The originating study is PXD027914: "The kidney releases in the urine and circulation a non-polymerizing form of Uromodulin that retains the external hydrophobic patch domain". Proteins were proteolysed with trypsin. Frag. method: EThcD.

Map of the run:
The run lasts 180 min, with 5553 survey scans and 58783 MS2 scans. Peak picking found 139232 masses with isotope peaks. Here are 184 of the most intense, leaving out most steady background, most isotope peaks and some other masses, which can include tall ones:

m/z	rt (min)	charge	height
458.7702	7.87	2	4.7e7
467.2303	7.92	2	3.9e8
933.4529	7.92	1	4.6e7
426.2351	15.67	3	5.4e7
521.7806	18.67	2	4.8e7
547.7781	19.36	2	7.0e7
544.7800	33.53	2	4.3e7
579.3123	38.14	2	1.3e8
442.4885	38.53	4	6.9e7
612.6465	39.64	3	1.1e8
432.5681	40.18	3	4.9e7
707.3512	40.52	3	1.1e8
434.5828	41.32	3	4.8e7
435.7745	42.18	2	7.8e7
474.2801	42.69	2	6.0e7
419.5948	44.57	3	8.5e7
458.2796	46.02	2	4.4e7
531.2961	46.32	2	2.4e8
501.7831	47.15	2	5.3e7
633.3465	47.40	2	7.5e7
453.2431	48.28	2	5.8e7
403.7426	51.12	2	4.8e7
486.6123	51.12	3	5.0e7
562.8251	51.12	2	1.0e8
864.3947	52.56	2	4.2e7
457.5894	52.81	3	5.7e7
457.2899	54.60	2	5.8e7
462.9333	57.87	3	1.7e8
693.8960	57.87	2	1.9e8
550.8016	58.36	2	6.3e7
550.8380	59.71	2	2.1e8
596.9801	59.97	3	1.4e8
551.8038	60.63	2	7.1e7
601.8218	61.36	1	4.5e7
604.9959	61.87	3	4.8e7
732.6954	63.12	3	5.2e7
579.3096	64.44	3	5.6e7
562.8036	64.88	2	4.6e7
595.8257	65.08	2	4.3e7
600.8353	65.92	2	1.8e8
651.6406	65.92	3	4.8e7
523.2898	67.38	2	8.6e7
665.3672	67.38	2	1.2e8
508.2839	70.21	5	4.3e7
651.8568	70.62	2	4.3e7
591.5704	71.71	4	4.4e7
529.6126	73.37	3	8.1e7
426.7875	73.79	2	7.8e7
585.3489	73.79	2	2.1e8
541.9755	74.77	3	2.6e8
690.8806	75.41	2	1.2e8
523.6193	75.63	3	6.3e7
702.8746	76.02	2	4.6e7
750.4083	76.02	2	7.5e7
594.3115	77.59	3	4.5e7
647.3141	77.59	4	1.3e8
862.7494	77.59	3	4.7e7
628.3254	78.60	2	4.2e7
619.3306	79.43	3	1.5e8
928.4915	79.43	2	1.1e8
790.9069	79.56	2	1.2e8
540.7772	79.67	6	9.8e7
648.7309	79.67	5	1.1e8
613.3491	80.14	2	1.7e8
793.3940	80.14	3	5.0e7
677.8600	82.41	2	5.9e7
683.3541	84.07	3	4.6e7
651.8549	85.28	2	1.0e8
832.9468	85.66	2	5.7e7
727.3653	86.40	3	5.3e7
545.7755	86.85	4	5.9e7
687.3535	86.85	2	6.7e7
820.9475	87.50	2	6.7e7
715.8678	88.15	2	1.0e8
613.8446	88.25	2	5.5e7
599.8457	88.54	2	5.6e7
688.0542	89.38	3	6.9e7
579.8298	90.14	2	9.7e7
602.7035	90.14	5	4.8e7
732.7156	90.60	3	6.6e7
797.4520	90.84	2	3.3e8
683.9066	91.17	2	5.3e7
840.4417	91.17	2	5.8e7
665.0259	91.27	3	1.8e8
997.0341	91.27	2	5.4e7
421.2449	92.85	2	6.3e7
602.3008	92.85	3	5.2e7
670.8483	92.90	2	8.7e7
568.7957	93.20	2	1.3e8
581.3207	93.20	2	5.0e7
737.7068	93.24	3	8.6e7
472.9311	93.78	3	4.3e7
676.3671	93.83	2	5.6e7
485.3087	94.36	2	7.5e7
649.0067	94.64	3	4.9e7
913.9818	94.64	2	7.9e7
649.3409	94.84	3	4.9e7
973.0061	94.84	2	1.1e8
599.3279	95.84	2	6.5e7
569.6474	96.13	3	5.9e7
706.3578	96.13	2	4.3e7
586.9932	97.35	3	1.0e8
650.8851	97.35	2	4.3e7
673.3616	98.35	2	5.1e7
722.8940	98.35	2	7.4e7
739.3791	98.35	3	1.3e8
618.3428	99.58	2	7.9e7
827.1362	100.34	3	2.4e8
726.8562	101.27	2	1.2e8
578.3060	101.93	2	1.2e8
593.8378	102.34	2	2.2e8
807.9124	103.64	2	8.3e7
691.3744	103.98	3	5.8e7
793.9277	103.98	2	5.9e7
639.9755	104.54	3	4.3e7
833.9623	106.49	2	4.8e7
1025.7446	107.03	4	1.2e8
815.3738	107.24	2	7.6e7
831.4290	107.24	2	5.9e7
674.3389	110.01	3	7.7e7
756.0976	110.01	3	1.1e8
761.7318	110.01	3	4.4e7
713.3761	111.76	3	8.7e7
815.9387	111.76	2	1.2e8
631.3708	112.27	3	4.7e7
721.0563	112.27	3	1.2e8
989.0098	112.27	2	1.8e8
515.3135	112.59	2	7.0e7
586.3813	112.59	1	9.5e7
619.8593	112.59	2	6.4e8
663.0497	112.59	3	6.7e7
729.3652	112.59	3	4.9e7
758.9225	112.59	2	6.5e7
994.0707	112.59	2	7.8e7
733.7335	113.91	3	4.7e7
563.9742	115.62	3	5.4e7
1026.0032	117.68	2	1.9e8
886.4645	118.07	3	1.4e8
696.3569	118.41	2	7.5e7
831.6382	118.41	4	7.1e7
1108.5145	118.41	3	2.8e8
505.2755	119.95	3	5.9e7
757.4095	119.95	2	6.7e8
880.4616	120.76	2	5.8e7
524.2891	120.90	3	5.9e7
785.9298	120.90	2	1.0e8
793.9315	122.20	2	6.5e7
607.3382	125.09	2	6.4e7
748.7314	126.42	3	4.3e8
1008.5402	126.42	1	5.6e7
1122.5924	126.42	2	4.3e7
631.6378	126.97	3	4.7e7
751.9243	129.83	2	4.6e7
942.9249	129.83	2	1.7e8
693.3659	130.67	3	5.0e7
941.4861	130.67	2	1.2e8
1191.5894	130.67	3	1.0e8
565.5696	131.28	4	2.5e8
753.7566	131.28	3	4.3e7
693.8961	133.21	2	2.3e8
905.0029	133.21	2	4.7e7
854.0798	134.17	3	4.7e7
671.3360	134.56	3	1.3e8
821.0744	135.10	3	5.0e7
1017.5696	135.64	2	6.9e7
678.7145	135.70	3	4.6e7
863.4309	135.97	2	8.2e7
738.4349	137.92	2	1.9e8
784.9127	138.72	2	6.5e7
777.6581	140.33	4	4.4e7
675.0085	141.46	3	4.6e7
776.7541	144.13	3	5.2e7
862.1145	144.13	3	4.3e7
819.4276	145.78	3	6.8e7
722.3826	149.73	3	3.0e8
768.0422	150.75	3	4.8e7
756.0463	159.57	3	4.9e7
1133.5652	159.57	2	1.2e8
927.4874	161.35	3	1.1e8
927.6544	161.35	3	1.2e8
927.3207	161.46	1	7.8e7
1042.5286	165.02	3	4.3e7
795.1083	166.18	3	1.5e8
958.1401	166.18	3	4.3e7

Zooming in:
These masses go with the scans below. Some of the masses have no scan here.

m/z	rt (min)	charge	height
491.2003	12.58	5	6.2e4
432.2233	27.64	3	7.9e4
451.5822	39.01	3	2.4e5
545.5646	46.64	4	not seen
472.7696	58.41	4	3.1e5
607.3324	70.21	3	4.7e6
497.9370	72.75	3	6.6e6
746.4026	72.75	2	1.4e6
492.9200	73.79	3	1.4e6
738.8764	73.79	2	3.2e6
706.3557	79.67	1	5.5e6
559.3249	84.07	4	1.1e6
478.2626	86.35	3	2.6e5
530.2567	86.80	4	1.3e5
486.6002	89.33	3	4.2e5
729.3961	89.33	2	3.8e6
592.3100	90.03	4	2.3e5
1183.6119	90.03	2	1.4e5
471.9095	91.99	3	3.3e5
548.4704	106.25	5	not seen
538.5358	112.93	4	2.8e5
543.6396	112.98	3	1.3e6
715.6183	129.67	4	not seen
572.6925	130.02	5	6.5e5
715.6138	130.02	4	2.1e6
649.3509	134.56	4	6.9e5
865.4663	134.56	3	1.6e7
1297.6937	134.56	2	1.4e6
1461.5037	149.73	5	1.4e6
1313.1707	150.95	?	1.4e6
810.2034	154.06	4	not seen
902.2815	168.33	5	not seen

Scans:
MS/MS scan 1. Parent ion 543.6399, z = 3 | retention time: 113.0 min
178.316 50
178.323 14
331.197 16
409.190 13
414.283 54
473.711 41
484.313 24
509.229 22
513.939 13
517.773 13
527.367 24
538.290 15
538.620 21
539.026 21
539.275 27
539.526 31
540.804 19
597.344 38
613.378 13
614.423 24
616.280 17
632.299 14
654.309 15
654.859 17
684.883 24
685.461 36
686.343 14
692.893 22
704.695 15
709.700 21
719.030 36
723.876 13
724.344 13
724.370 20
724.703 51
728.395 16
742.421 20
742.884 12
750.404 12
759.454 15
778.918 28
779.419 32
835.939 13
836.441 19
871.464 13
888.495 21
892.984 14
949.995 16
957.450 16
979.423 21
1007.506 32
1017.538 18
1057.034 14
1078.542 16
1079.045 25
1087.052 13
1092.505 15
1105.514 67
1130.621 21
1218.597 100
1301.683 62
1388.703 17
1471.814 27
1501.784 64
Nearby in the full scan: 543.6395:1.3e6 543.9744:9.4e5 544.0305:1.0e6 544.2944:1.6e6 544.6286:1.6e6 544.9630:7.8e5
Sequences that fit:
1) LMEVIREELEVIR: 90%
Marked peaks: 692.893 y11^2, 613.378 z5, 684.883 z11^2, 750.404 z12^2, 742.421 b6, 871.464 b7, 759.454 c6, 888.495 c7, 1017.538 c8, 1130.621 c9, 1471.814 c12

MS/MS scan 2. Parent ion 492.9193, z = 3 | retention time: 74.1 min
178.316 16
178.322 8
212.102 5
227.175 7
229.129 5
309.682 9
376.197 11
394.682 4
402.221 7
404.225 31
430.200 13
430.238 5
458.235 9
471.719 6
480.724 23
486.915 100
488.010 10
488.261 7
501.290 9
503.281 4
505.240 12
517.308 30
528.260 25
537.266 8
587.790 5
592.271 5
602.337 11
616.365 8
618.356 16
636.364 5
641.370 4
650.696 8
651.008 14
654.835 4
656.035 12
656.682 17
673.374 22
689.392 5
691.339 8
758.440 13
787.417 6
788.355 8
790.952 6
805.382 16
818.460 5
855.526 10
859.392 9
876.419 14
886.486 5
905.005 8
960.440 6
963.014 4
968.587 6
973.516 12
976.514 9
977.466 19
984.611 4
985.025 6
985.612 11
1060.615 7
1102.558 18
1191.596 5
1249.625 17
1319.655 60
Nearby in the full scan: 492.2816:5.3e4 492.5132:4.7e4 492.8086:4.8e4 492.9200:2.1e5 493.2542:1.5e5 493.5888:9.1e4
Sequences that fit:
1) NPFESVNATLTQR: 99%
Marked peaks: 404.225 y3, 517.308 y4, 618.356 y5, 309.682 y5^2, 689.392 y6, 402.221 y7^2, 501.290 z4, 602.337 z5, 673.374 z6, 787.417 z7, 886.486 z8, 973.516 z9, 1102.558 z10, 1249.625 z11, 212.102 b2, 788.355 b7, 859.392 b8, 960.440 b9, 229.129 c2, 376.197 c3, 505.240 c4, 592.271 c5, 691.339 c6, 805.382 c7, 876.419 c8, 977.466 c9, 1191.596 c11, 1319.655 c12, 486.915 precursor-18^3

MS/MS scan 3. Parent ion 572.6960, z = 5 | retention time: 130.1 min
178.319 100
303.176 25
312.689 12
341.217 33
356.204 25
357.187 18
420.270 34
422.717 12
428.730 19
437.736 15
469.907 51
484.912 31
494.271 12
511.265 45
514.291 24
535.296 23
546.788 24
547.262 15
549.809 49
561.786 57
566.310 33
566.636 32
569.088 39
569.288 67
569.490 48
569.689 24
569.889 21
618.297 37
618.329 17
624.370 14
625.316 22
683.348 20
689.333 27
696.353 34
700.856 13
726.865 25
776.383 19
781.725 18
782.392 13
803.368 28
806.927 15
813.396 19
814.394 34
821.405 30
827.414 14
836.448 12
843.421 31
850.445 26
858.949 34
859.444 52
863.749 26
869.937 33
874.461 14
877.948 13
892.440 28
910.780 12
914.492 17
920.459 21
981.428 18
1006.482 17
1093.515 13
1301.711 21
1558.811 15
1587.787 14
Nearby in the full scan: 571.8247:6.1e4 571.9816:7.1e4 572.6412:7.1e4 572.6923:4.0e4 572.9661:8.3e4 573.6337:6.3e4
Sequences that fit:
1) RVFDDGKWTLFSPSEVPDLHDLTGK: 90%
Marked peaks: 469.907 y13^3, 821.405 y15^2, 877.948 y16^2, 696.353 z13^2, 813.396 z15^2, 869.937 z16^2, 920.459 z17^2, 814.394 z22^3, 683.348 b11^2, 726.865 b12^2, 484.912 b12^3, 776.383 b20^3, 420.270 c3, 535.296 c4, 511.265 c8^2, 561.786 c9^2, 618.329 c10^2, 827.414 c14^2, 910.780 c24^3, 569.088 precursor-18^5, 569.288 precursor-17^5, 569.490 precursor-17^5 iso1, 569.689 precursor-17^5 iso2, 569.889 precursor-17^5 iso3
Likely co-fragmented peptide: LSVPQVSYFADSLYK, charge 3, m/z 572.97; its peaks: 624.370 b6, 625.316 y5, 843.421 y7, 874.461 b8, 1006.482 y8, 1093.515 y9

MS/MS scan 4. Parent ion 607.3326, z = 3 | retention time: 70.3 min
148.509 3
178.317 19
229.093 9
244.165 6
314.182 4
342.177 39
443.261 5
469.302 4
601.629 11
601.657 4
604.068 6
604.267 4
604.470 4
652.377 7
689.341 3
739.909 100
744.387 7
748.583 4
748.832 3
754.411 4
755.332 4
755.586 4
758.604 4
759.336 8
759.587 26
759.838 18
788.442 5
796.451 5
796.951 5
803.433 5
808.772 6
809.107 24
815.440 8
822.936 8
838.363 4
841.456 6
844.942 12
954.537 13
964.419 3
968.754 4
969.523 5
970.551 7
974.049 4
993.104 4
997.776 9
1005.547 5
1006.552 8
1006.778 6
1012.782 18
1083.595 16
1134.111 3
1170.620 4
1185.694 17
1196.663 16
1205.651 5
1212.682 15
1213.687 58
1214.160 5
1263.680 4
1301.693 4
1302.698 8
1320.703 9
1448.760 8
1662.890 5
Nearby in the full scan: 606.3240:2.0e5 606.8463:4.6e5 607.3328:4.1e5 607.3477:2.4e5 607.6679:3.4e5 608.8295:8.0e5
Sequences that fit:
1) NNIPVPYTIHPGQTIR: 99%
Marked peaks: 739.909 y13^2, 796.451 y14^2, 1006.552 z9, 788.442 z14^2, 229.093 b2, 342.177 b3, 652.377 c6, 815.440 c7, 1263.680 c11, 1320.703 c12, 1448.760 c13, 1662.890 c15, 1005.547 y9-17, 1170.620 z10+1, 314.182 a3, 601.657 precursor-17^3, 796.951 y14^2 iso1
Likely co-fragmented peptide: LELLSVEGQPK, charge 2, m/z 606.85; its peaks: 244.165 y2, 469.302 b4, 744.387 y7, 969.523 b9, 970.551 y9

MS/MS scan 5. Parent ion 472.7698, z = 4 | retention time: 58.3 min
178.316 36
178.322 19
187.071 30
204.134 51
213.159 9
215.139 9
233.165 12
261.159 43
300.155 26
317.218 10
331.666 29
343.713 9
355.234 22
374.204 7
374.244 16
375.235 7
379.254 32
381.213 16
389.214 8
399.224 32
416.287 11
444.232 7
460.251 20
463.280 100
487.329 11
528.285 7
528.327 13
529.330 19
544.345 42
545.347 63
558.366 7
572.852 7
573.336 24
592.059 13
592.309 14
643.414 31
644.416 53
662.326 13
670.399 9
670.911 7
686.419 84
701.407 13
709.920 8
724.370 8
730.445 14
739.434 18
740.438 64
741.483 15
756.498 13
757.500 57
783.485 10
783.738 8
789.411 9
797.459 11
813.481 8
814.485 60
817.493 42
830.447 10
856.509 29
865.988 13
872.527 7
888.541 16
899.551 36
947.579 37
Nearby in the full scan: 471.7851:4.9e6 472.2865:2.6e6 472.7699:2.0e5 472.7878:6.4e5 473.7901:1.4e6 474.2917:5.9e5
Sequences that fit:
1) IVLVSRPHGAPVPENFR: 90%
Marked peaks: 662.326 y5, 331.666 y5^2, 724.370 z13^2, 830.447 z15^2, 213.159 b2, 572.852 c11^2, 670.911 c13^2, 865.988 c16^2, 374.244 b7-18^2
Likely co-fragmented peptide: ADLVQVIGK, charge 2, m/z 471.78; its peaks: 187.071 b2, 204.134 y2, 300.155 b3, 317.218 y3, 399.224 b4, 416.287 y4, 544.345 y5, 643.414 y6, 739.434 b7, 756.498 y7

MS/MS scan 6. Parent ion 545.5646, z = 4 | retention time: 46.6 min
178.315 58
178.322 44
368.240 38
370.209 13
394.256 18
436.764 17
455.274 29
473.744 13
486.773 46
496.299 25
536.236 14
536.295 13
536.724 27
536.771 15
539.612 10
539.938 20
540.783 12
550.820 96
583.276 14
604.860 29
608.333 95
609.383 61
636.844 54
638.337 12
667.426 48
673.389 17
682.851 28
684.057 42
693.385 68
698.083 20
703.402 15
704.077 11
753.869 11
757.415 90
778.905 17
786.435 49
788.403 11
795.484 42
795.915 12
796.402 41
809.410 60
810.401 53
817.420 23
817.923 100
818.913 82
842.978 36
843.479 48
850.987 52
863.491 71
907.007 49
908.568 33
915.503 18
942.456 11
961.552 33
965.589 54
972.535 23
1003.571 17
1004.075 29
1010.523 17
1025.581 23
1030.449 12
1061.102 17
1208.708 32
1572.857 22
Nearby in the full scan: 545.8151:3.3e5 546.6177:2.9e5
Sequences that fit:
1) RPPQIEPHKDGIQVIVPQK: 99%
Marked peaks: 850.987 y15^2, 455.274 z4, 667.426 z6, 795.484 z7, 908.568 z8, 965.589 z9, 1208.708 z11, 604.860 z11^2, 673.389 z12^2, 786.435 z14^2, 842.978 z15^2, 907.007 z16^2, 368.240 c3, 496.299 c4, 609.383 c5, 972.535 c8, 486.773 c8^2, 550.820 c9^2, 608.333 c10^2, 636.844 c11^2, 693.385 c12^2, 757.415 c13^2, 863.491 c15^2, 961.552 c17^2, 1025.581 c18^2, 684.057 c18^3, 843.479 z15^2 iso1

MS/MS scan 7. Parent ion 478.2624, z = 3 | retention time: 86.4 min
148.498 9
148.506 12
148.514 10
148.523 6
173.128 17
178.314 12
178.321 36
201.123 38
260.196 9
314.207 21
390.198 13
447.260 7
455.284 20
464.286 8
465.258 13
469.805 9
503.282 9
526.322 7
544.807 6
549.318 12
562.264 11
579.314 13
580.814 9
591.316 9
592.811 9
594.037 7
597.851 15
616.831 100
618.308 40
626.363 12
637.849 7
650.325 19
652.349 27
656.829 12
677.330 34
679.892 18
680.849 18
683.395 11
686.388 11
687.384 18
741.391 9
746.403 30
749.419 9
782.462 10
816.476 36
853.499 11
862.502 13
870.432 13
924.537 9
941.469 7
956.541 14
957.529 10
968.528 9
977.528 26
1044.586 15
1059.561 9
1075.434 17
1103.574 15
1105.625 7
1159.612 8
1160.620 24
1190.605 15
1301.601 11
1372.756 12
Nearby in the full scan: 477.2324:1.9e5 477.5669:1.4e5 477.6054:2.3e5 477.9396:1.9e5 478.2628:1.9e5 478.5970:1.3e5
Sequences that fit:
1) SLGDLDKLPM[+15.9949]SLK: 99%
Marked peaks: 260.196 y2, 591.316 y5, 616.831 y11^2, 816.476 z7, 1044.586 z9, 1159.612 z10, 201.123 b2, 390.198 c4, 503.282 c5, 618.308 c6, 746.403 c7, 956.541 c9, 1103.574 c10, 1190.605 c11, 652.349 c12^2, 686.388 y6-18, 465.258 y8-18^2, 579.314 y10-18^2, 1160.620 z10+1, 173.128 a2

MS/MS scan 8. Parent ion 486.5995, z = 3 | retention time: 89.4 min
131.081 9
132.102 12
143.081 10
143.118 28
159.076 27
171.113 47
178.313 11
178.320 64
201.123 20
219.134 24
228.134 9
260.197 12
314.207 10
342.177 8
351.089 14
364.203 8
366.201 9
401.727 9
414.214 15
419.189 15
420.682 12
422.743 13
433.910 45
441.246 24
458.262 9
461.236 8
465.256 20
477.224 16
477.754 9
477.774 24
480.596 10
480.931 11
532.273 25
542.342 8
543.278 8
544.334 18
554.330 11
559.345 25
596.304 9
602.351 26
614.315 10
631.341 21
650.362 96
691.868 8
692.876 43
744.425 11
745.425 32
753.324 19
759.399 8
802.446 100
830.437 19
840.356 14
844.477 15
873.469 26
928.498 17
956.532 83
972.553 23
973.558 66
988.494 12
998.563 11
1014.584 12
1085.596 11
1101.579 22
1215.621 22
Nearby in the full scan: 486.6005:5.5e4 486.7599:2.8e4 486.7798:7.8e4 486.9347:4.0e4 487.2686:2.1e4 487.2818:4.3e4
Sequences that fit:
1) GTPTSVALEDLNLK: 99%
Marked peaks: 260.197 y2, 602.351 y5, 366.201 y6^2, 844.477 y7, 422.743 y7^2, 458.262 y8^2, 1014.584 y9, 650.362 y12^2, 433.910 y12^3, 998.563 z9, 1085.596 z10, 692.876 z13^2, 159.076 b2, 543.278 b6, 614.315 b7, 461.236 c5, 631.341 c7, 744.425 c8, 873.469 c9, 988.494 c10, 1101.579 c11, 1215.621 c12, 596.304 b7-18, 131.081 a2, 228.134 a3, 480.596 precursor-18^3, 480.931 precursor-18^3 iso1
Likely co-fragmented peptide: GIGWGEILK, charge 2, m/z 486.78; its peaks: 171.113 b2, 414.214 b4, 559.345 y5, 745.425 y6, 802.446 y7

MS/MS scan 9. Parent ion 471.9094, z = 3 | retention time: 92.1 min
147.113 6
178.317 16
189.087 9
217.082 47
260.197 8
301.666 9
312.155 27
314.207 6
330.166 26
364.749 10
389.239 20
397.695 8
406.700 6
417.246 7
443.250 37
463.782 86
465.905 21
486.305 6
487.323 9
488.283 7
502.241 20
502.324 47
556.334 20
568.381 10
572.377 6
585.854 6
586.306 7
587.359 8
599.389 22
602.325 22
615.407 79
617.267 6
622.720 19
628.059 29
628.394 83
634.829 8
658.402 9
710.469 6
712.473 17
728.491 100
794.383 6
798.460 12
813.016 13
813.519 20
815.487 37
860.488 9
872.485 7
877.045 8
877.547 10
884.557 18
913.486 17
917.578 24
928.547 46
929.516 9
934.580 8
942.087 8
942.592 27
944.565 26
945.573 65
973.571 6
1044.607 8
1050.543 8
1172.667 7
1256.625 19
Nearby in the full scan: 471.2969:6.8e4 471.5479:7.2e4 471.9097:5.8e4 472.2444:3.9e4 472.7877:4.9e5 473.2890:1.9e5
Sequences that fit:
1) EAFHDLVNALER: 90%
Marked peaks: 417.246 y3, 488.283 y4, 602.325 y5, 301.666 y5^2, 586.306 z5, 798.460 z7, 913.486 z8, 1050.543 z9, 634.829 z11^2, 406.700 b7^2, 502.241 c4, 617.267 c5, 1256.625 c11, 794.383 b7-18, 397.695 b7-18^2, 465.905 precursor-18^3
Likely co-fragmented peptide: DTLLLELK, charge 2, m/z 472.79; its peaks: 147.113 y1, 217.082 b2, 260.197 y2, 330.166 b3, 389.239 y3, 443.250 b4, 502.324 y4, 556.334 b5, 615.407 y5, 728.491 y6

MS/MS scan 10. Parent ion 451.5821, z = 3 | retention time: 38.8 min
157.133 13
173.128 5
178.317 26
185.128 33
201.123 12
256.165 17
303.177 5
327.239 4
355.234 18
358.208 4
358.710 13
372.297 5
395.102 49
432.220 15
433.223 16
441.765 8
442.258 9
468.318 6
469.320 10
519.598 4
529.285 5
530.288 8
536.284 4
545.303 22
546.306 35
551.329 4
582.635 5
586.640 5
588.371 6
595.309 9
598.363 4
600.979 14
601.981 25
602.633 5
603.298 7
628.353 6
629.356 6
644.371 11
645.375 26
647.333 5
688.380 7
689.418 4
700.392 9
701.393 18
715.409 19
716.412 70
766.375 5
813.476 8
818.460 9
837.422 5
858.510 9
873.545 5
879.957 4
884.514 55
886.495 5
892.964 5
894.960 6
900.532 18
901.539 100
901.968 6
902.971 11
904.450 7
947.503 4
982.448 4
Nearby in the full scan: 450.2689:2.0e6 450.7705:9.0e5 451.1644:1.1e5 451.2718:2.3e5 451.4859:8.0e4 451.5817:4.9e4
Sequences that fit:
1) LLKSETEEYLK: 90%
Marked peaks: 536.284 z4, 766.375 z6, 982.448 z8, 372.297 c3, 588.371 c5, 689.418 c6, 818.460 c7, 947.503 c8

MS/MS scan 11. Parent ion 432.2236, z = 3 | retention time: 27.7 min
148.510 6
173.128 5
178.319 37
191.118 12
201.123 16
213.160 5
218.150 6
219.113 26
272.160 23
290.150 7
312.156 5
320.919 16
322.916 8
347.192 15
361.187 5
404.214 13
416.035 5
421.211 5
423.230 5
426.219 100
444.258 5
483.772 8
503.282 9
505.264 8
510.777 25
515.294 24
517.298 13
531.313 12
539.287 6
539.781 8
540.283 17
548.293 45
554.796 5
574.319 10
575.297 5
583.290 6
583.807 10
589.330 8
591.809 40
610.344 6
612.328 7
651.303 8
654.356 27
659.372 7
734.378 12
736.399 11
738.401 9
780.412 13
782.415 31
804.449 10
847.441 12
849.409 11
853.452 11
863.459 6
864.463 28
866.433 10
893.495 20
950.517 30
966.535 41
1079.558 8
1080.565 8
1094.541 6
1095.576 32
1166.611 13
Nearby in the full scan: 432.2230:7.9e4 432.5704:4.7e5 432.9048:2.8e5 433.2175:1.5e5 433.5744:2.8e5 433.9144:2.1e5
Sequences that fit:
1) EGVEQFIHHAK: 99%
Marked peaks: 218.150 y2, 505.264 y8^2, 554.796 y9^2, 589.330 z5, 736.399 z6, 864.463 z7, 575.297 z10^2, 1094.541 c9, 583.290 c10^2, 201.123 y2-17, 863.459 y7-17, 426.219 precursor-18^3
Likely co-fragmented peptide: LSEGLHQAIEAK, charge 3, m/z 432.57; its peaks: 347.192 y3, 531.313 y5, 659.372 y6, 966.535 y9, 1095.576 y10

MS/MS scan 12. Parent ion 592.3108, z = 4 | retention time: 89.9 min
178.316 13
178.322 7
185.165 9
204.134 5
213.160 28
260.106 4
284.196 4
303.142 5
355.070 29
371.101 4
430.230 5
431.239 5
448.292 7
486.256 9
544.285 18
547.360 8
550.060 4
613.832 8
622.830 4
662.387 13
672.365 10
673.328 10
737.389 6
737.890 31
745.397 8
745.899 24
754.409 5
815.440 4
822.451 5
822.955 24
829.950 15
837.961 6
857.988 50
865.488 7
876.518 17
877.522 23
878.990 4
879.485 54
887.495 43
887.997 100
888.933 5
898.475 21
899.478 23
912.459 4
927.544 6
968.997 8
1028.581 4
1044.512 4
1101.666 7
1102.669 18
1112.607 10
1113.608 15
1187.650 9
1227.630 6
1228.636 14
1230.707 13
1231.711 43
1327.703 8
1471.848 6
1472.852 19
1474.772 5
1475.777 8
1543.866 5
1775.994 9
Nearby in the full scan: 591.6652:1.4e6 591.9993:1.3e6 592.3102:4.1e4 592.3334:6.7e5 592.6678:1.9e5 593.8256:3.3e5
Sequences that fit:
1) IYHLAAENDLPVMLHSNITSK: 90%
Marked peaks: 613.832 y11^2, 968.997 z18^2, 912.459 b8, 431.239 c3, 815.440 c7, 1044.512 c9, 430.230 c3-1

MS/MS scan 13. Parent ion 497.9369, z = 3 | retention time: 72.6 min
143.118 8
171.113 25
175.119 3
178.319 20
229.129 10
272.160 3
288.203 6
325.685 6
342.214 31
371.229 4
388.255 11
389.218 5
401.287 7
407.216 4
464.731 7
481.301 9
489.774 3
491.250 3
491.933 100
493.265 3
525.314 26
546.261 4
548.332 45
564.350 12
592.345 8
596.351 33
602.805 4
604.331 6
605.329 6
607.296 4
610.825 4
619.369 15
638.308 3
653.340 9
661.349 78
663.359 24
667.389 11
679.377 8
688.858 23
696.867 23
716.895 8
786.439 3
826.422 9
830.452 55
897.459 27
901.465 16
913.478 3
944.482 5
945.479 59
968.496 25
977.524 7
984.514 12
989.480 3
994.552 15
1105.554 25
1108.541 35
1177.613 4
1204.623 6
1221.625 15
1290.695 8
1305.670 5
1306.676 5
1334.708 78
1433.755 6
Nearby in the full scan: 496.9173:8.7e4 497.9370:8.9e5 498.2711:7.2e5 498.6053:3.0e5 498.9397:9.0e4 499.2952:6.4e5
Sequences that fit:
1) VATVHAAYDYLLR: 99%
Marked peaks: 175.119 y1, 288.203 y2, 401.287 y3, 564.350 y4, 679.377 y5, 913.478 y7, 984.514 y8, 610.825 y10^2, 661.349 y11^2, 696.867 y12^2, 548.332 z4, 663.359 z5, 826.422 z6, 897.459 z7, 968.496 z8, 1105.554 z9, 1305.670 z11, 653.340 z11^2, 688.858 z12^2, 171.113 b2, 272.160 b3, 371.229 b4, 325.685 b7^2, 407.216 b8^2, 464.731 b9^2, 546.261 b10^2, 602.805 b11^2, 388.255 c4, 525.314 c5, 596.351 c6, 667.389 c7, 830.452 c8, 945.479 c9, 1108.541 c10, 1221.625 c11, 1334.708 c12, 1306.676 z11+1, 143.118 a2, 491.933 precursor-18^3

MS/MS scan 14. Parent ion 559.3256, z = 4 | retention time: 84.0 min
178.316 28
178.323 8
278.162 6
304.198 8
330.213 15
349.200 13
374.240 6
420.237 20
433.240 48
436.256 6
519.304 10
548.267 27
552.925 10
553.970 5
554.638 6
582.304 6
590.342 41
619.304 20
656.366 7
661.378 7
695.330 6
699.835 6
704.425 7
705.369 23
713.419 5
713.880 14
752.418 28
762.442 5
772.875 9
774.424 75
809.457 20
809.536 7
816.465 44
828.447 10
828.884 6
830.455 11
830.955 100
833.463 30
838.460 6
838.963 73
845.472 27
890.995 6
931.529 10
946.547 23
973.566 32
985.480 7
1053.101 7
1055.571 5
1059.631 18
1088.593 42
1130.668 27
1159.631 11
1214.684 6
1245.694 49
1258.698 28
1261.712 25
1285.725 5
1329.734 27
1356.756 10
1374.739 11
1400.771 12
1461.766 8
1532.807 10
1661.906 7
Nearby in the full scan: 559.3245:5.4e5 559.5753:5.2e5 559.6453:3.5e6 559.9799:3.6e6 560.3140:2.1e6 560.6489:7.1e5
Sequences that fit:
1) DLKEIPDNIKQDLQIKPVK: 90%
Marked peaks: 809.536 z7, 704.425 z12^2, 931.529 z16^2, 705.369 b12^2, 374.240 c3, 713.419 c6, 828.447 c7, 1055.571 c9, 656.366 c11^2, 713.880 c12^2, 890.995 c15^2, 1053.101 c18^2

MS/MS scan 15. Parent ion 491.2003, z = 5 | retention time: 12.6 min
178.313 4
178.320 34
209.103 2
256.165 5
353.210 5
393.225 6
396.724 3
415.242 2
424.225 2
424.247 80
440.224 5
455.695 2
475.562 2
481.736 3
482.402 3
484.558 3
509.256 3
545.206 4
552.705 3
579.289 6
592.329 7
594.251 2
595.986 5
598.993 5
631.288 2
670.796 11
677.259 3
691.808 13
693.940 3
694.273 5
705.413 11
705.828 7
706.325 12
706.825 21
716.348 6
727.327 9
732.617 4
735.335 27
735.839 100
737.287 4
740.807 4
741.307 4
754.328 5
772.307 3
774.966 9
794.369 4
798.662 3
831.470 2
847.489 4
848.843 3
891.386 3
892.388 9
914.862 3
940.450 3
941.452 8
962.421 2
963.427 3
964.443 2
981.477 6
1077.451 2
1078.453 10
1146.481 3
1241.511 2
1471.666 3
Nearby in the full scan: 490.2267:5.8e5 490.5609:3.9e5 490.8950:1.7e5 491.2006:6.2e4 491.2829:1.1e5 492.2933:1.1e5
Sequences that fit:
1) LDHGSMDHSQMSHESMDHDQK: 90%
Marked peaks: 848.843 y14^2, 677.259 y17^3, 772.307 z13^2, 440.224 c4, 455.695 c8^2, 740.807 c13^2, 693.940 c18^3, 774.966 c20^3, 694.273 c18^3 iso1, 741.307 c13^2 iso1

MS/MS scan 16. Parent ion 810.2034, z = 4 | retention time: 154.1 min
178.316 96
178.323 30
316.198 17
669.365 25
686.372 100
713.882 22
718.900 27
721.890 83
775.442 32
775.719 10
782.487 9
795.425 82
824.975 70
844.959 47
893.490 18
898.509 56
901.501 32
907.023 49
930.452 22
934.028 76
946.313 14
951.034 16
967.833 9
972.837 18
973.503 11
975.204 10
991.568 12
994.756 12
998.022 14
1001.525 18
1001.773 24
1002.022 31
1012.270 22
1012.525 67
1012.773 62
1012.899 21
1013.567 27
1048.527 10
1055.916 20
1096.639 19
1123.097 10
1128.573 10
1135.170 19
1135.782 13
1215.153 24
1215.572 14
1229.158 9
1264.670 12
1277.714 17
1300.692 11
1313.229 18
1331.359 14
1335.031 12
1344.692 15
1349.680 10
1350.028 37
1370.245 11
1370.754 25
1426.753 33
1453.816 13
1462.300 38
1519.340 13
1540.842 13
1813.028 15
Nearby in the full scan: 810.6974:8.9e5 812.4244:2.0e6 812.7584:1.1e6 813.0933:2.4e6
Sequences that fit:
1) GQLKPVAANVDMIVIVFAPLPEPHANLIDR: 99%
Marked peaks: 686.372 y12^2, 721.890 y13^2, 795.425 y14^2, 844.959 y15^2, 901.501 y16^2, 951.034 y17^2, 1048.527 z9, 1426.753 z13, 713.882 z13^2, 893.490 z16^2, 1229.158 z22^2, 1264.670 z23^2, 1462.300 z27^2, 975.204 z27^3, 1012.899 z28^3, 669.365 b13^2, 718.900 b14^2, 775.442 b15^2, 824.975 b16^2, 898.509 b17^2, 934.028 b18^2, 316.198 c3, 782.487 c8, 1453.816 c14, 1813.028 c17, 907.023 c17^2, 1277.714 c24^2, 1313.229 c25^2, 1370.245 c26^2, 1540.842 c29^2, 1370.754 c26^2 iso1

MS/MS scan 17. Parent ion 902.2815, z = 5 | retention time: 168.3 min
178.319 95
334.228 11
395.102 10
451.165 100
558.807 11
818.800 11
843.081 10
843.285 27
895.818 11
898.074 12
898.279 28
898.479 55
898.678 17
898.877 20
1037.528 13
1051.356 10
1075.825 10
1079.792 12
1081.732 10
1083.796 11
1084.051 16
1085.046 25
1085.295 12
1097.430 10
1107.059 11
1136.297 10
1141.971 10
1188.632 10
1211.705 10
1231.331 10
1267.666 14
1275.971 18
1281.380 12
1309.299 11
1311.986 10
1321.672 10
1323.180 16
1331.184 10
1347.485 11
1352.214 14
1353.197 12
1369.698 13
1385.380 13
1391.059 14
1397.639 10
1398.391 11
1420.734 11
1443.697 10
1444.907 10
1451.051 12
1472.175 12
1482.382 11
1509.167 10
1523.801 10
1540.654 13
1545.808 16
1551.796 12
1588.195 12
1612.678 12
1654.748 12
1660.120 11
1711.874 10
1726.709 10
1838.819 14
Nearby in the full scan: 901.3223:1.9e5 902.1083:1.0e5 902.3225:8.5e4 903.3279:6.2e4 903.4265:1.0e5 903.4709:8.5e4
Sequences that fit: unidentified

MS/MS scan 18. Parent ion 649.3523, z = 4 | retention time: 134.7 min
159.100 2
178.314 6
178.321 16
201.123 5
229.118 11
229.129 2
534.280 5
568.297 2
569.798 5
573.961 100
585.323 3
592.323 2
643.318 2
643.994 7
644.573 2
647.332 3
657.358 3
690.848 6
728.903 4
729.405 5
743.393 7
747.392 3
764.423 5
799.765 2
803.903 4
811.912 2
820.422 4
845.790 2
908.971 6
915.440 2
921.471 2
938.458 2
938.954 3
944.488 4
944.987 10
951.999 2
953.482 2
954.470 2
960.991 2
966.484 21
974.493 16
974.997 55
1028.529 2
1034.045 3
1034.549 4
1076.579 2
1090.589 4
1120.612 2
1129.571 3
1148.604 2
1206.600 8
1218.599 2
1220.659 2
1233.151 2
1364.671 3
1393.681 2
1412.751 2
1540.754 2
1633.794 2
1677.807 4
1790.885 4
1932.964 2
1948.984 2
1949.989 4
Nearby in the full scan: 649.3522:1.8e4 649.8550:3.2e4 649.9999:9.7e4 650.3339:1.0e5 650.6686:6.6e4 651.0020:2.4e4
Sequences that fit:
1) NPQVLDTWLAGVTTVDGKPGLDAVK: 90%
Marked peaks: 728.903 y15^2, 764.423 y16^2, 592.323 z12^2, 954.470 b8, 229.129 c2, 1412.751 c13, 1034.045 c20^2, 1090.589 c21^2, 1233.151 c24^2, 585.323 y6-17, 729.405 y15^2 iso1, 1034.549 c20^2 iso1

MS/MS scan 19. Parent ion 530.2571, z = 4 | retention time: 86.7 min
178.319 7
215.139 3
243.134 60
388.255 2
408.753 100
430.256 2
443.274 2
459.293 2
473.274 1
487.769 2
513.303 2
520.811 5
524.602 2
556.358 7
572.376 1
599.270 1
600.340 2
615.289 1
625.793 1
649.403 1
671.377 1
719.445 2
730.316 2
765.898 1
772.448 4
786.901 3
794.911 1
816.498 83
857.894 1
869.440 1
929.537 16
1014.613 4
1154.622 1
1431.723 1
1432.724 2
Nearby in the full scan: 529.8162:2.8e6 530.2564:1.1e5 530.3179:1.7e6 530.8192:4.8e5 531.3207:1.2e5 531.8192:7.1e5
Sequences that fit:
1) LVEFTFDHHDQNVDFVR: 60%
Marked peaks: 625.793 z10^2, 869.440 c7, 857.894 c14^2

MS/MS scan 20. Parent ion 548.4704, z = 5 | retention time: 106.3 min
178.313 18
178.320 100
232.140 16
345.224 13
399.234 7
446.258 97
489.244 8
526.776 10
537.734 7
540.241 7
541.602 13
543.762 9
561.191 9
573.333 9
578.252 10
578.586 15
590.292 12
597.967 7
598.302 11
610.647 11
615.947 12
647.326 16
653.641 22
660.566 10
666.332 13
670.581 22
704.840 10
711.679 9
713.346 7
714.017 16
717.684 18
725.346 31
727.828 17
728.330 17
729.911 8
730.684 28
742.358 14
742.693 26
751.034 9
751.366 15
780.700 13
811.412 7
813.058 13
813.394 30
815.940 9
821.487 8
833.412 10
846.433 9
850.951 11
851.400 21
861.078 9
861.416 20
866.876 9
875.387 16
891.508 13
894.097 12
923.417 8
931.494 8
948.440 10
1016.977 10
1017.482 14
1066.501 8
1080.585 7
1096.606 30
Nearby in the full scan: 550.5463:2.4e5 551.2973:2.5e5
Sequences that fit:
1) VADWTKDDVVFDAVLHHGDSDQLR: 60%
Marked peaks: 666.332 z12^2, 597.967 z16^3, 751.034 z20^3, 813.058 z21^3, 851.400 z22^3, 489.244 c4, 590.292 c5, 833.412 c7, 948.440 c8, 647.326 c11^2, 704.840 c12^2, 846.433 c15^2, 713.346 c19^3, 742.358 c20^3, 780.700 c21^3, 861.078 c23^3, 399.234 y3-17, 598.302 z16^3 iso1, 742.693 c20^3 iso1, 751.366 z20^3 iso1, 813.394 z21^3 iso1, 861.416 c23^3 iso1

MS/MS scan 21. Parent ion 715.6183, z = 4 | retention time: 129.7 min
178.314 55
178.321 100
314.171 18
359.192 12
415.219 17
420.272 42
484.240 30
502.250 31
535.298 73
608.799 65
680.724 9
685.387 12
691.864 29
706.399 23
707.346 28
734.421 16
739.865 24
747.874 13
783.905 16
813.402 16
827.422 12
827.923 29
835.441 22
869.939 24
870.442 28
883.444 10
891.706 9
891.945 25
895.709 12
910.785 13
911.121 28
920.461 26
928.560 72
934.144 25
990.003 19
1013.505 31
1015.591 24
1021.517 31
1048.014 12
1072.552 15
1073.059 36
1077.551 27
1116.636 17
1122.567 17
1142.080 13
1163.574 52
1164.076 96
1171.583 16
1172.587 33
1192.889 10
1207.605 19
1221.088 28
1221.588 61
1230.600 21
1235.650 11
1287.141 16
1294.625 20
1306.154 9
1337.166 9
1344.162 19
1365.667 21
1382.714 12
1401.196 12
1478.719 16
Same neutral mass as scan 3, at another charge and at about the same time. Recurring here: that scan's c3, c4, c14^2, c24^3, z15^2, z16^2 and z17^2.
Sequences that fit:
1) RVFDDGKWTLFSPSEVPDLHDLTGK: 90%
Marked peaks: 747.874 y14^2, 1171.583 y21^2, 1207.605 z11, 1478.719 z14, 739.865 z14^2, 813.402 z15^2, 869.939 z16^2, 920.461 z17^2, 1013.505 z18^2, 1077.551 z19^2, 1163.574 z21^2, 1221.088 z22^2, 1344.162 z24^2, 1164.076 b20^2, 1221.588 b21^2, 420.272 c3, 535.298 c4, 707.346 c6, 835.441 c7, 1021.517 c8, 1122.567 c9, 1235.650 c10, 1382.714 c11, 691.864 c11^2, 783.905 c13^2, 827.422 c14^2, 891.945 c15^2, 990.003 c17^2, 1172.587 c20^2, 1337.166 c23^2, 1365.667 c24^2, 910.785 c24^3, 870.442 z16^2 iso1, 911.121 c24^3 iso1

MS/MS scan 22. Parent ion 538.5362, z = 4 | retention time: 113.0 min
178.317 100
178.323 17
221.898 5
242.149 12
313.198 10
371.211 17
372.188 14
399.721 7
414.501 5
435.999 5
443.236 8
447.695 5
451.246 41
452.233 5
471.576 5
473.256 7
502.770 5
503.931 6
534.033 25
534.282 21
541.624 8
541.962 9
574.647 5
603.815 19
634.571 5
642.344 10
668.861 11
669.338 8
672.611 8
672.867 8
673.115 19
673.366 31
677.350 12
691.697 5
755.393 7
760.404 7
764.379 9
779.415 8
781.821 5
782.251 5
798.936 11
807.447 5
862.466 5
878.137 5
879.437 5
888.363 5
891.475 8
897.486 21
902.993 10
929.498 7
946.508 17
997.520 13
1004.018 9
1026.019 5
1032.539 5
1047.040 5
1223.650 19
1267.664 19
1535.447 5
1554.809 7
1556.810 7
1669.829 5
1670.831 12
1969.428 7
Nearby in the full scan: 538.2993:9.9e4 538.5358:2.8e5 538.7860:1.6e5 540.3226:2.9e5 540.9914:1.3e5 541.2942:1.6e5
Sequences that fit:
1) AGDSVVLVGFGTFSVTDRPAR: 99%
Marked peaks: 451.246 y8^2, 603.815 y11^2, 677.350 y12^2, 755.393 y14^2, 503.931 y14^3, 541.624 y15^3, 574.647 y16^3, 242.149 z4^2, 399.721 z7^2, 443.236 z8^2, 1032.539 z9, 669.338 z12^2, 902.993 z17^2, 946.508 z18^2, 1004.018 z19^2, 642.344 b7, 1267.664 c13, 1554.809 c16, 1669.829 c17, 997.520 c20^2, 534.033 precursor-18^4, 534.282 precursor-17^4, 541.962 y15^3 iso1

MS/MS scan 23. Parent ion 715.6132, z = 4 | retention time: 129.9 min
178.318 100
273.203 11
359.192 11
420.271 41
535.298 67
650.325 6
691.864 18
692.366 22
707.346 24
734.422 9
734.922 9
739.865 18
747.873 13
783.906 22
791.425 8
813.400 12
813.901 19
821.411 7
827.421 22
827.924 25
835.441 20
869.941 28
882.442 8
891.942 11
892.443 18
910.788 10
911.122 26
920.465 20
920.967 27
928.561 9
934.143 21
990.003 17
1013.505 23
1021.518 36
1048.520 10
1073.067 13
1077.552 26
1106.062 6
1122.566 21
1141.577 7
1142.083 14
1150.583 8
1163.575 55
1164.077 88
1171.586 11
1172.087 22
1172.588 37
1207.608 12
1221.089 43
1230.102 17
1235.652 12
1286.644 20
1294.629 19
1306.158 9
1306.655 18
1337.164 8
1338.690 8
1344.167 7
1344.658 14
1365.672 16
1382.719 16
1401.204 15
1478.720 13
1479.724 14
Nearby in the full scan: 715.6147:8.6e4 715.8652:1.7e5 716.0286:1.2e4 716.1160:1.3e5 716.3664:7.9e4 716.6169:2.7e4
Same neutral mass as scan 3, in a different charge state and at about the same time. Shared peaks include that scan's c3, c4, c14^2, c24^3, y15^2, z15^2, z16^2 and z17^2.
Sequences that fit:
1) RVFDDGKWTLFSPSEVPDLHDLTGK: 99%
Marked peaks: 747.873 y14^2, 821.411 y15^2, 1171.586 y21^2, 882.442 z8, 1207.608 z11, 1294.629 z12, 1478.720 z14, 739.865 z14^2, 813.400 z15^2, 869.941 z16^2, 920.465 z17^2, 1013.505 z18^2, 1077.552 z19^2, 1106.062 z20^2, 1163.575 z21^2, 1221.089 z22^2, 1344.167 z24^2, 1164.077 b20^2, 273.203 c2, 420.271 c3, 535.298 c4, 650.325 c5, 707.346 c6, 835.441 c7, 1021.518 c8, 1122.566 c9, 1235.652 c10, 1382.719 c11, 691.864 c11^2, 783.906 c13^2, 827.421 c14^2, 891.942 c15^2, 990.003 c17^2, 1172.588 c20^2, 1230.102 c21^2, 1286.644 c22^2, 1337.164 c23^2, 910.788 c24^3, 1479.724 z14+1, 692.366 c11^2 iso1, 813.901 z15^2 iso1, 827.924 c14^2 iso1, 892.443 c15^2 iso1, 911.122 c24^3 iso1, 920.967 z17^2 iso1, 1172.087 y21^2 iso1, 1344.658 z24^2 iso1

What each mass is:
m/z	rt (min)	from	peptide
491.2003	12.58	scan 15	LDHGSMDHSQMSHESMDHDQK
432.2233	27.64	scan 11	EGVEQFIHHAK
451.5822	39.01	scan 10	LLKSETEEYLK
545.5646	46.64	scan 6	RPPQIEPHKDGIQVIVPQK
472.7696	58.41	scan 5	IVLVSRPHGAPVPENFR
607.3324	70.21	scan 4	NNIPVPYTIHPGQTIR
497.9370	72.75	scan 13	VATVHAAYDYLLR
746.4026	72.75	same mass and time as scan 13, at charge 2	VATVHAAYDYLLR
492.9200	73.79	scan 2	NPFESVNATLTQR
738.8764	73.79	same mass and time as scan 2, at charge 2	NPFESVNATLTQR
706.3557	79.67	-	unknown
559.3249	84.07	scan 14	DLKEIPDNIKQDLQIKPVK
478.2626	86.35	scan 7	SLGDLDKLPM[+15.9949]SLK
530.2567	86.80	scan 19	LVEFTFDHHDQNVDFVR (uncertain)
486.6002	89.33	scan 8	GTPTSVALEDLNLK
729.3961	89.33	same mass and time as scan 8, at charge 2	GTPTSVALEDLNLK
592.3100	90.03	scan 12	IYHLAAENDLPVMLHSNITSK
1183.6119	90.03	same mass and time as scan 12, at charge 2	IYHLAAENDLPVMLHSNITSK
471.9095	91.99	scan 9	EAFHDLVNALER
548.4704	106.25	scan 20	VADWTKDDVVFDAVLHHGDSDQLR (uncertain)
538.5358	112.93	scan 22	AGDSVVLVGFGTFSVTDRPAR
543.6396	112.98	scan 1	LMEVIREELEVIR
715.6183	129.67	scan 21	RVFDDGKWTLFSPSEVPDLHDLTGK
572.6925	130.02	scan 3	RVFDDGKWTLFSPSEVPDLHDLTGK
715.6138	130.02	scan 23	RVFDDGKWTLFSPSEVPDLHDLTGK
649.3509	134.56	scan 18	NPQVLDTWLAGVTTVDGKPGLDAVK
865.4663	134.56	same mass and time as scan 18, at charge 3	NPQVLDTWLAGVTTVDGKPGLDAVK
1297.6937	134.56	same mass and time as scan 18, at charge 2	NPQVLDTWLAGVTTVDGKPGLDAVK
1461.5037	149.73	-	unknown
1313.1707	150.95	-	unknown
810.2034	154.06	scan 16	GQLKPVAANVDMIVIVFAPLPEPHANLIDR
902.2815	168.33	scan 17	unknown